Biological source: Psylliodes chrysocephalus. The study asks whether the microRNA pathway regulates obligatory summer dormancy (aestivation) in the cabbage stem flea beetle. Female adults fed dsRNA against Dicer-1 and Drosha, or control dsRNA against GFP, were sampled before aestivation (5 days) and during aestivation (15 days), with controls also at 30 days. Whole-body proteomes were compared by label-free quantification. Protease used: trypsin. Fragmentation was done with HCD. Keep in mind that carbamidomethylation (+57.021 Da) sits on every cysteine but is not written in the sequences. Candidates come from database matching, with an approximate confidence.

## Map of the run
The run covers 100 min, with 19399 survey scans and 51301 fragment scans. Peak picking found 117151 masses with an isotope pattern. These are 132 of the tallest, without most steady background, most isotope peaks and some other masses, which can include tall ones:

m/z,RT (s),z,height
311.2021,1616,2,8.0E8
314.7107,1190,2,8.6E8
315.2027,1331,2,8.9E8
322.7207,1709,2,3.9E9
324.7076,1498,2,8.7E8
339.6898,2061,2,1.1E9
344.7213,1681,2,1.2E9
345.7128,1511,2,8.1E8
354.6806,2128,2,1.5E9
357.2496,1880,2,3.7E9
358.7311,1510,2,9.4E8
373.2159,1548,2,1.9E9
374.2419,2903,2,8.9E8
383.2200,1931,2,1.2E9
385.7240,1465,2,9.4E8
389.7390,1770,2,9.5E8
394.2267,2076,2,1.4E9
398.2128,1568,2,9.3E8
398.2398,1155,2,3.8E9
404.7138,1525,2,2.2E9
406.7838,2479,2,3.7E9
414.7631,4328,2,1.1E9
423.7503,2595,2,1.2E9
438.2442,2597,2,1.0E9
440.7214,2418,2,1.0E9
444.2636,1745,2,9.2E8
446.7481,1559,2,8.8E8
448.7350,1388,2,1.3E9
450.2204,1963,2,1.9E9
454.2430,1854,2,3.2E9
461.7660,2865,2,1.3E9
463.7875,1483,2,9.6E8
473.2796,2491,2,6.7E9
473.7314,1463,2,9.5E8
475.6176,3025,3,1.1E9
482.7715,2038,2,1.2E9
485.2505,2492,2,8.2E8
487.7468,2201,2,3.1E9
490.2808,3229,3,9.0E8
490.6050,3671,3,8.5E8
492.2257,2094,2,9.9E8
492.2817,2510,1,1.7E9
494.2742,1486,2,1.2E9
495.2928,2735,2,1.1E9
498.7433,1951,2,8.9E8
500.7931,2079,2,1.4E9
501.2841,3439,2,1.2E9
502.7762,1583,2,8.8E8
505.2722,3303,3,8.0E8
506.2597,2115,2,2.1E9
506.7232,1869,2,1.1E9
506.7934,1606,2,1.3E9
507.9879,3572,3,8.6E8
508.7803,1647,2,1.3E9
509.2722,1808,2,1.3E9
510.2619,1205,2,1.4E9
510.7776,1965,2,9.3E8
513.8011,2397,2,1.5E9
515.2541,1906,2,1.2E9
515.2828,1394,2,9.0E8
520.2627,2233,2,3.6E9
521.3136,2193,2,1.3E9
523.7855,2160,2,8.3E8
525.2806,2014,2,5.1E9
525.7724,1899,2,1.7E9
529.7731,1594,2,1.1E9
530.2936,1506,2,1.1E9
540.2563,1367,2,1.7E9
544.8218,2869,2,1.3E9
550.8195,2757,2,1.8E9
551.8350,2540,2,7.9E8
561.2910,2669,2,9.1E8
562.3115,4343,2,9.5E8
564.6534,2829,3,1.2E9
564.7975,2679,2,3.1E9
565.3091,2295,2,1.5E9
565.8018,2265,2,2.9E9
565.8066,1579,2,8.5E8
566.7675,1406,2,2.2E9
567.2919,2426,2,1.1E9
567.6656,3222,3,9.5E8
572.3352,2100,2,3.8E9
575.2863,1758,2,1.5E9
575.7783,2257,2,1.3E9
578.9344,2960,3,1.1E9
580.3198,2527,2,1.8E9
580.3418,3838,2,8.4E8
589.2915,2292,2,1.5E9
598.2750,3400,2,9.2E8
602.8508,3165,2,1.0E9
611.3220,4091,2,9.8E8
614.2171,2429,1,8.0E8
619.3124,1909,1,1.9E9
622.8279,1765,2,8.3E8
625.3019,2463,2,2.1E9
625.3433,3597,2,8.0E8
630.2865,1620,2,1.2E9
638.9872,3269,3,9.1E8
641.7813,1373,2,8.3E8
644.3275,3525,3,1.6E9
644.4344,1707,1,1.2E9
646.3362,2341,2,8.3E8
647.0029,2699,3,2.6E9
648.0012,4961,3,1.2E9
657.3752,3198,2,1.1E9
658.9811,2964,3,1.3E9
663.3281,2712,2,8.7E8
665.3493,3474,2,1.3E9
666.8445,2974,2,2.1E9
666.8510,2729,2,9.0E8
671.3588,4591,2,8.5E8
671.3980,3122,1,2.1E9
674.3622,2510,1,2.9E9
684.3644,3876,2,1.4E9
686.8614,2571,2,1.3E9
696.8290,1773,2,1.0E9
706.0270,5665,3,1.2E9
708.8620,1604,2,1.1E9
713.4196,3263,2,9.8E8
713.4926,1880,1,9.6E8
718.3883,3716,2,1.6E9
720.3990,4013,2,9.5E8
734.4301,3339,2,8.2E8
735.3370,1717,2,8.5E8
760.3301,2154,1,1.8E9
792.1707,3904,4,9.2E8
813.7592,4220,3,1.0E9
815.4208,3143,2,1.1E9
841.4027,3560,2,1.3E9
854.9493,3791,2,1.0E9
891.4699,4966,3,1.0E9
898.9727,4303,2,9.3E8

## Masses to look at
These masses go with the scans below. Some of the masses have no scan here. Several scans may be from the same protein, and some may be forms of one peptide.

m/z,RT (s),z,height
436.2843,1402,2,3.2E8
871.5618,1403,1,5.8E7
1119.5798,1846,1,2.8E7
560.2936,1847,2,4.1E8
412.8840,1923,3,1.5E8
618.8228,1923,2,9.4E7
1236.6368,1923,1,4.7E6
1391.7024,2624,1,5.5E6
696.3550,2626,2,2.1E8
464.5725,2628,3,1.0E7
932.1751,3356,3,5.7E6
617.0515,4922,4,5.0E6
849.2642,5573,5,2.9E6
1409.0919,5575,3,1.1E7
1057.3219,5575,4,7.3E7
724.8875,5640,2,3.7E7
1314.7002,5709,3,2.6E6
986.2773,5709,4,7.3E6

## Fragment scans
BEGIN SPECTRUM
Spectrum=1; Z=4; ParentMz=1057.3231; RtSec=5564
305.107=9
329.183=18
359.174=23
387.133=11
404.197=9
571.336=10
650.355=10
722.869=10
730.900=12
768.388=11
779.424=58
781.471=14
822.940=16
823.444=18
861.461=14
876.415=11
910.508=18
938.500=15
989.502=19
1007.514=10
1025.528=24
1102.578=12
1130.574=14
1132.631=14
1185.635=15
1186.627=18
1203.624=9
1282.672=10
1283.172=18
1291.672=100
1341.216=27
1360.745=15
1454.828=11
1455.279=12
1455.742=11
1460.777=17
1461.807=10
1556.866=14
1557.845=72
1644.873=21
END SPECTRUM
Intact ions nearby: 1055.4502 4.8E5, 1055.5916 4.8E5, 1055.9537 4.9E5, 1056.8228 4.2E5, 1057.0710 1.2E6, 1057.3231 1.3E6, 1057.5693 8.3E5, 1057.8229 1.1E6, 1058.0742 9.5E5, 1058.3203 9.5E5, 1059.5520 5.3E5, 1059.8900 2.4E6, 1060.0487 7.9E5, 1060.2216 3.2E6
Matches:
* NLMSTLSELITLNIVPIINTNDAVSPPPQIDEPIGGRPGK via the M+2 peak (80%)
* NLMSTLSELITLN[+0.9840]IVPIINTNDAVSPPPQIDEPIGGRPGK via the M+1 peak (10%)
The extra dalton could be deamidation or an isotope peak.
Ions assigned (first sequence): 571.336 y6; 781.471 y8; 910.508 y9; 1025.528 y10; 1460.777 y14; 730.900 y14(2+); 1557.845 y15; 779.424 y15(2+); 1644.873 y16; 822.940 y16(2+); 1186.627 y23(2+); 1291.672 y25(2+); 861.461 y25(3+); 1341.216 y26(2+); 359.174 b3; 876.415 b8; 989.502 b9; 1102.578 b10; 1203.624 b11; 1007.514 y10-H2O; 1282.672 y25-H2O(2+); 1283.172 y25-NH3(2+); 1185.635 b11-H2O; 329.183 int TLN; 823.444 y16(2+) M+1

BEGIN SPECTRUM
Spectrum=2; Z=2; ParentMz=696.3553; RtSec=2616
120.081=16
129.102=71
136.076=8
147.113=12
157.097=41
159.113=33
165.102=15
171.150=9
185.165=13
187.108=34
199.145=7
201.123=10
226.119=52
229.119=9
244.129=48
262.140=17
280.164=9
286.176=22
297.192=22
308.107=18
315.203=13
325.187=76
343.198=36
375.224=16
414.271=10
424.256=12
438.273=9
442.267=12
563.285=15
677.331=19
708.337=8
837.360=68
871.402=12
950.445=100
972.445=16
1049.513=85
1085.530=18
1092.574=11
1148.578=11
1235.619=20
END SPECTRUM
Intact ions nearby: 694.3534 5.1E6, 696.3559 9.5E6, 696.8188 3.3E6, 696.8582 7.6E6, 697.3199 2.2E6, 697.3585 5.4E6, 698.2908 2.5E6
Matches:
* GVSVVICNGMLDK (99%)
Ions assigned: 147.113 y1; 262.140 y2; 375.224 y3; 563.285 y5; 677.331 y6; 837.360 y7; 950.445 y8; 1049.513 y9; 1148.578 y10; 1235.619 y11; 157.097 b2; 244.129 b3; 343.198 b4; 442.267 b5; 226.119 b3-H2O; 325.187 b4-H2O; 424.256 b5-H2O; 129.102 a2; 315.203 a4; 414.271 a5; 159.113 int VS-CO; 171.150 int VV-CO; 187.108 int VS; 199.145 int VV; 201.123 int LD-CO; 229.119 int LD; 286.176 int VSV
Likely also present: FCLTYEATMTR/2 at m/z 696.82, with 308.107 b2; 708.337 y6; 871.402 y7; 972.445 y8; 1085.530 y9

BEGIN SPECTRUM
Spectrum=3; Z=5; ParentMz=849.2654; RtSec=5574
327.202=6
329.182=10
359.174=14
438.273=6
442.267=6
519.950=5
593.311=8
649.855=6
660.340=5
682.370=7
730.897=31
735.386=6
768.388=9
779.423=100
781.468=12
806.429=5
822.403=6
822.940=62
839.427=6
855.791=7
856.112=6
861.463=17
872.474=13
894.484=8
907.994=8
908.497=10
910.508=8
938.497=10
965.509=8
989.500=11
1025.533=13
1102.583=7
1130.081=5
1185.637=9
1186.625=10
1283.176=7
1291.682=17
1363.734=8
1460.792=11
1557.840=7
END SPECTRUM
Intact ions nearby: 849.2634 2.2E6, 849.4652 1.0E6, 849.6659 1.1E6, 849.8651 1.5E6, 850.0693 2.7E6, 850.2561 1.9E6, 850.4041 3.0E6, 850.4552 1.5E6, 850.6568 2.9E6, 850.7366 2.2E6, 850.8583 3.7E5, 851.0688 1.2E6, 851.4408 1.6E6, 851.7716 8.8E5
Matches:
* NLMSTLSELITLNIVP[+15.9949]IINTNDAVSPPPQIDEPIGGRPGK via the M+2 peak (80%)
* NLM[+15.9949]STLSELITLNIVPIINTNDAVSPPPQIDEPIGGRPGK via the M+2 peak (10%)
The doubt is over which residue is modified.
Ions assigned (first sequence): 781.468 y8; 910.508 y9; 1025.533 y10; 1363.734 y13; 682.370 y13(2+); 1460.792 y14; 730.897 y14(2+); 1557.840 y15; 779.423 y15(2+); 519.950 y15(3+); 822.940 y16(2+); 872.474 y17(2+); 907.994 y18(2+); 965.509 y19(2+); 1130.081 y22(2+); 1186.625 y23(2+); 359.174 b3; 660.340 b6; 989.500 b9; 1102.583 b10; 327.202 int NIV; 329.182 int TLN; 442.267 int ITLN; 908.497 y18(2+) M+1

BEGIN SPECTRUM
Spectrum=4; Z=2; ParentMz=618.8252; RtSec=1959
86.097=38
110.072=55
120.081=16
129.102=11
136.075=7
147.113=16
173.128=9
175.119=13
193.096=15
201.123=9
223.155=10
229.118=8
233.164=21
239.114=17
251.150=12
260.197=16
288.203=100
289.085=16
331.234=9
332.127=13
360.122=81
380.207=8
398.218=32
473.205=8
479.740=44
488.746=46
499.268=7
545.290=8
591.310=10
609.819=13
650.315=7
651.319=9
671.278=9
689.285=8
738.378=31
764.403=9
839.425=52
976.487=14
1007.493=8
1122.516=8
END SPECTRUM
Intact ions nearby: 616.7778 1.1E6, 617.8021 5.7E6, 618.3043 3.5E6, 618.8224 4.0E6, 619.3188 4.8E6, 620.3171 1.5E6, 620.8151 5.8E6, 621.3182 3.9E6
Matches:
* FLHTFTSDLR (99%)
Ions assigned: 175.119 y1; 288.203 y2; 591.310 y5; 738.378 y6; 839.425 y7; 976.487 y8; 488.746 y8(2+); 545.290 y9(2+); 398.218 b3; 499.268 b4; 479.740 y8-H2O(2+); 380.207 b3-H2O; 233.164 a2; 609.819 precursor-H2O(2+); 201.123 int DL-CO; 223.155 int LH-CO; 229.118 int DL; 239.114 int HT; 251.150 int LH; 86.097 imm(L/I); 110.072 imm(H); 120.081 imm(F)

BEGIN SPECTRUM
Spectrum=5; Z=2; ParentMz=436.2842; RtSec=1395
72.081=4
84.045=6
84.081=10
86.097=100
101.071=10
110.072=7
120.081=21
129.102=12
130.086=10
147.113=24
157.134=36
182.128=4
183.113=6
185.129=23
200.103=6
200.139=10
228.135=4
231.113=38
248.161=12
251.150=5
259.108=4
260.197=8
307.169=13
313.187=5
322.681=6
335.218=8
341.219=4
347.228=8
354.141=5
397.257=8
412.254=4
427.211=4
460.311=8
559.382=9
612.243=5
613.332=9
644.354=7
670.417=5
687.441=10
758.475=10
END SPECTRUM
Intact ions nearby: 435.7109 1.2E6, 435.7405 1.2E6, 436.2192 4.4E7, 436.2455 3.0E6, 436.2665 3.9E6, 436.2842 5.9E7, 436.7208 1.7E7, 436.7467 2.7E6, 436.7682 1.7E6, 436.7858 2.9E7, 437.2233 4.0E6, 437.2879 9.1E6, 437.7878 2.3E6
Matches:
* IAQVLVTK (99%)
Ions assigned: 147.113 y1; 248.161 y2; 347.228 y3; 460.311 y4; 559.382 y5; 687.441 y6; 758.475 y7; 185.129 b2; 313.187 b3; 412.254 b4; 129.102 y1-H2O; 130.086 y1-NH3; 670.417 y6-NH3; 335.218 y6-H2O(2+); 157.134 a2; 200.103 int AQ; 200.139 int QV-CO; 228.135 int QV; 341.219 int QVL; 72.081 imm(V); 84.045 imm(Q-NH3); 84.081 imm(K-NH3); 86.097 imm(L/I); 101.071 imm(Q)

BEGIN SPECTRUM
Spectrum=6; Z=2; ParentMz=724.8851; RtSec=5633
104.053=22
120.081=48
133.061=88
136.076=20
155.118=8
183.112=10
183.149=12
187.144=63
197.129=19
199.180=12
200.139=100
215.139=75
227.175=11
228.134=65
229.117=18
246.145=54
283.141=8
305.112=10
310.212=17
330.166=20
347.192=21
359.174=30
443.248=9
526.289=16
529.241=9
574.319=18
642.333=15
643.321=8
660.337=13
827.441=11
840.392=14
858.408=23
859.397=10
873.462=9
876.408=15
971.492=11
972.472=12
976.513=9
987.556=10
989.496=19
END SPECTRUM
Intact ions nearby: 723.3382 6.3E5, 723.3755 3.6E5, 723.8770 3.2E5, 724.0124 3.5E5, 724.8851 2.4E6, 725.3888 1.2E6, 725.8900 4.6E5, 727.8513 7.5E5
Matches:
* NLMSTLSELITLN (99%)
Ions assigned: 133.061 y1; 246.145 y2; 347.192 y3; 228.134 b2; 359.174 b3; 660.337 b6; 876.408 b8; 989.496 b9; 229.117 y2-NH3; 330.166 y3-NH3; 443.248 y4-NH3; 529.241 b5-H2O; 642.333 b6-H2O; 858.408 b8-H2O; 971.492 b9-H2O; 972.472 b9-NH3; 200.139 a2; 187.144 int TL-CO; 197.129 int TL-H2O; 199.180 int LI-CO; 215.139 int TL; 227.175 int LI; 104.053 imm(M)

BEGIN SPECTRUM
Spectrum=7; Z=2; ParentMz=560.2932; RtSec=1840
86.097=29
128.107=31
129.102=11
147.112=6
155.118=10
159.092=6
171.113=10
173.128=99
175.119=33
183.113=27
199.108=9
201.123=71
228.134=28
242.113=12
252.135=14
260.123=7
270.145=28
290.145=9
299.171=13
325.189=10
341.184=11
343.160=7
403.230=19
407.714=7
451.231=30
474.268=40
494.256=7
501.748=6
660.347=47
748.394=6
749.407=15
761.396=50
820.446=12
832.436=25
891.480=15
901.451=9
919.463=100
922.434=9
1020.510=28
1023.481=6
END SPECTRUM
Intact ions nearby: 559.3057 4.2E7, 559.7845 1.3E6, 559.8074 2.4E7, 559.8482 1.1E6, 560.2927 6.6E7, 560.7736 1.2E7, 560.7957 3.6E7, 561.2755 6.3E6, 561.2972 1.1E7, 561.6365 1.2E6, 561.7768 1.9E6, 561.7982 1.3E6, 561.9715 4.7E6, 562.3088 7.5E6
Matches:
* VTSATWALDR (99%)
Ions assigned: 175.119 y1; 290.145 y2; 403.230 y3; 474.268 y4; 660.347 y5; 761.396 y6; 832.436 y7; 919.463 y8; 1020.510 y9; 201.123 b2; 407.714 y7-H2O(2+); 901.451 y8-H2O; 451.231 y8-H2O(2+); 501.748 y9-H2O(2+); 183.113 b2-H2O; 270.145 b3-H2O; 341.184 b4-H2O; 173.128 a2; 242.113 int TSA-H2O; 260.123 int TSA; 86.097 imm(L/I); 159.092 imm(W)

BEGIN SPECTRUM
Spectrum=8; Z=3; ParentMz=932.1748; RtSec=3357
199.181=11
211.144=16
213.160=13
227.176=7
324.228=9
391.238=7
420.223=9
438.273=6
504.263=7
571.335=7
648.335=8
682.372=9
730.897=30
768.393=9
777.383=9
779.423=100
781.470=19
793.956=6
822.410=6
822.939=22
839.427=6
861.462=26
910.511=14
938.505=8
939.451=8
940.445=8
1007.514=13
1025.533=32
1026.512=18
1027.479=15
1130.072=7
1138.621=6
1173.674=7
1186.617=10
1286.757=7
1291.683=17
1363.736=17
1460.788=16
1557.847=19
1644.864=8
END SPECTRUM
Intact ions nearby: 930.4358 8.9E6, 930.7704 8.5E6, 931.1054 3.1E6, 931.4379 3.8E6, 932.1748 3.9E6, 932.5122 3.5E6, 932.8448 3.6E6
Matches:
* IVPIINTNDAVSPPPQIDEPIGGRPGK (90%)
Ions assigned: 571.335 y6; 781.470 y8; 391.238 y8(2+); 910.511 y9; 1025.533 y10; 1138.621 y11; 1363.736 y13; 682.372 y13(2+); 1460.788 y14; 730.897 y14(2+); 1557.847 y15; 779.423 y15(2+); 1644.864 y16; 822.939 y16(2+); 1130.072 y22(2+); 1186.617 y23(2+); 1291.683 y25(2+); 861.462 y25(3+); 213.160 b2; 504.263 y10-H2O(2+); 199.181 int II-CO; 211.144 int PI; 227.176 int II; 324.228 int PII; 420.223 int PPPQ; 438.273 int PIIN; 648.335 int PPPQID

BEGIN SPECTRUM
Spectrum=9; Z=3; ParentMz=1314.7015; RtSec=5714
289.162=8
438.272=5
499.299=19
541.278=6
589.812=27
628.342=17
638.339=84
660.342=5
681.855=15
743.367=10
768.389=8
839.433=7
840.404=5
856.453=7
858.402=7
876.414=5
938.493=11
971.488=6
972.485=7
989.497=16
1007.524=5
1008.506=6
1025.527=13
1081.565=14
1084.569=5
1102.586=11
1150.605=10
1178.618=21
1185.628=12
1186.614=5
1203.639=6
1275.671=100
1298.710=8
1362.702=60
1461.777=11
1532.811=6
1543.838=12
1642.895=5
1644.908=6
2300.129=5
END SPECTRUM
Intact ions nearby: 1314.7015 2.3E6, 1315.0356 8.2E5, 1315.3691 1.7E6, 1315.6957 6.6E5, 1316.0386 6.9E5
Against scan 6, this peptide measures about 2493.33 Da heavier. The peaks in common include that scan's b6, b8 and b9.
Matches:
* NLMSTLSELITLNIVPIINTNDAVSPPPQIDEPIGGR (99%)
Ions assigned: 289.162 y3; 499.299 y5; 628.342 y6; 743.367 y7; 856.453 y8; 1081.565 y10; 1178.618 y11; 589.812 y11(2+); 1275.671 y12; 638.339 y12(2+); 1362.702 y13; 681.855 y13(2+); 1461.777 y14; 1532.811 y15; 1150.605 y22(2+); 660.342 b6; 876.414 b8; 989.497 b9; 1102.586 b10; 1203.639 b11; 1543.838 b14; 839.433 y8-NH3; 858.402 b8-H2O; 971.488 b9-H2O; 1084.569 b10-H2O; 1185.628 b11-H2O; 1186.614 b11-NH3; 1298.710 b12-H2O; 438.272 int PIIN; 972.485 b9-H2O M+1

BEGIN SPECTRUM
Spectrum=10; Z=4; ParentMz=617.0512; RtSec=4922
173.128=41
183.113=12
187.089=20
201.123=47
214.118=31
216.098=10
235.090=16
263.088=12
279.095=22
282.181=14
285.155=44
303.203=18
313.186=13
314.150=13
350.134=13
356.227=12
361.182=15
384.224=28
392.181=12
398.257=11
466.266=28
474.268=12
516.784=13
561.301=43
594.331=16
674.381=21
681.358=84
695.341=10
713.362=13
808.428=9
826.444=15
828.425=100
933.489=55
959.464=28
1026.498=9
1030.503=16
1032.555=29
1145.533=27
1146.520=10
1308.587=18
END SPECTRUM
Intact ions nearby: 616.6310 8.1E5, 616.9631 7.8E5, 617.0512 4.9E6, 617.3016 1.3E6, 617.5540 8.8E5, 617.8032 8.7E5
Matches:
* AAAAVGQSGLMSLYDAMFSQYGVK (99%)
Ions assigned: 303.203 y3; 466.266 y4; 594.331 y5; 681.358 y6; 828.425 y7; 959.464 y8; 1030.503 y9; 1145.533 y10; 1308.587 y11; 214.118 b3; 285.155 b4; 384.224 b5; 713.362 b9; 826.444 b10; 695.341 b9-H2O; 808.428 b10-H2O; 1026.498 b12-H2O; 356.227 a5; 173.128 int SL-CO; 183.113 int SL-H2O; 201.123 int SL; 216.098 int QS; 313.186 int AAAV; 350.134 int YDA; 392.181 int LYD

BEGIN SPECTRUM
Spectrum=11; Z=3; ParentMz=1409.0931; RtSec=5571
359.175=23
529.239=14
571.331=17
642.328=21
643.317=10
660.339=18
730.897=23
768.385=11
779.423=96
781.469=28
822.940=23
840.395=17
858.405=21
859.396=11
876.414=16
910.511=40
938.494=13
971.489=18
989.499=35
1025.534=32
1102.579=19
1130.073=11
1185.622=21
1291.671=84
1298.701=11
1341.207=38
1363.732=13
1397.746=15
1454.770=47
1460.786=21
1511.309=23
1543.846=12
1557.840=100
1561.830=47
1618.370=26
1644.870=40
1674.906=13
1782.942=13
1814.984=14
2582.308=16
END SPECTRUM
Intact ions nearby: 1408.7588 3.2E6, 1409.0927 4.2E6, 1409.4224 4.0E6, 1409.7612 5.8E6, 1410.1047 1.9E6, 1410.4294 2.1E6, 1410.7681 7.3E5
Matches:
* NLMSTLSELITLNIVPIINTNDAVSPPPQIDEPIGGRPGK via the M+1 peak (99%)
Ions assigned: 571.331 y6; 781.469 y8; 910.511 y9; 1025.534 y10; 1363.732 y13; 1460.786 y14; 730.897 y14(2+); 1557.840 y15; 779.423 y15(2+); 1644.870 y16; 822.940 y16(2+); 1814.984 y18; 1130.073 y22(2+); 1291.671 y25(2+); 1341.207 y26(2+); 1397.746 y27(2+); 1454.770 y28(2+); 1511.309 y29(2+); 1561.830 y30(2+); 1618.370 y31(2+); 359.175 b3; 660.339 b6; 876.414 b8; 989.499 b9; 1102.579 b10; 1543.846 b14; 529.239 b5-H2O; 642.328 b6-H2O; 643.317 b6-NH3; 858.405 b8-H2O; 859.396 b8-NH3; 971.489 b9-H2O; 1185.622 b11-H2O; 1298.701 b12-H2O

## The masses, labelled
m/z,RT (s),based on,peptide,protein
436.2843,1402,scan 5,IAQVLVTK,Uncharacterized protein (A0A9P0CKB1)
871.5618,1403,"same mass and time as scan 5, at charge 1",IAQVLVTK,Uncharacterized protein (A0A9P0CKB1)
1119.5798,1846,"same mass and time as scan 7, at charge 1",VTSATWALDR,Uncharacterized protein (A0A9P0CKB1)
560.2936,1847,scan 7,VTSATWALDR,Uncharacterized protein (A0A9P0CKB1)
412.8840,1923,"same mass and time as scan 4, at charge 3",FLHTFTSDLR,Uncharacterized protein (A0A9P0CKB1)
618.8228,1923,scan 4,FLHTFTSDLR,Uncharacterized protein (A0A9P0CKB1)
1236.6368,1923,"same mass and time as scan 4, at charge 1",FLHTFTSDLR,Uncharacterized protein (A0A9P0CKB1)
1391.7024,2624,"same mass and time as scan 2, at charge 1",GVSVVICNGMLDK,Uncharacterized protein (A0A9P0CKB1)
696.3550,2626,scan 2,GVSVVICNGMLDK,Uncharacterized protein (A0A9P0CKB1)
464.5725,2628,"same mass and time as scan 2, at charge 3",GVSVVICNGMLDK,Uncharacterized protein (A0A9P0CKB1)
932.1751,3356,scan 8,IVPIINTNDAVSPPPQIDEPIGGRPGK,Uncharacterized protein (A0A9P0CKB1)
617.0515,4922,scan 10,AAAAVGQSGLMSLYDAMFSQYGVK,Uncharacterized protein (A0A9P0CKB1)
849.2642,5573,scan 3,NLMSTLSELITLNIVP[+15.9949]IINTNDAVSPPPQIDEPIGGRPGK via the M+2 peak (site uncertain),Uncharacterized protein (A0A9P0CKB1)
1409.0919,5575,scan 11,NLMSTLSELITLNIVPIINTNDAVSPPPQIDEPIGGRPGK via the M+1 peak,Uncharacterized protein (A0A9P0CKB1)
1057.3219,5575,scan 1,NLMSTLSELITLNIVPIINTNDAVSPPPQIDEPIGGRPGK via the M+2 peak (uncertain),Uncharacterized protein (A0A9P0CKB1)
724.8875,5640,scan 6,NLMSTLSELITLN,Uncharacterized protein (A0A9P0CKB1)
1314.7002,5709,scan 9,NLMSTLSELITLNIVPIINTNDAVSPPPQIDEPIGGR,Uncharacterized protein (A0A9P0CKB1)
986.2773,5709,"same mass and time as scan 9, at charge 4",NLMSTLSELITLNIVPIINTNDAVSPPPQIDEPIGGR,Uncharacterized protein (A0A9P0CKB1)

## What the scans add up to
- Scans 1, 2, 3, 4, 5, 6, 7, 8, 9, 10 and 11: 9 peptides of Uncharacterized protein (PSYICH_LOCUS665, A0A9P0CKB1). These scans cover residues 152-183, 194-233, 278-287 and 307-329 of its 661 residues.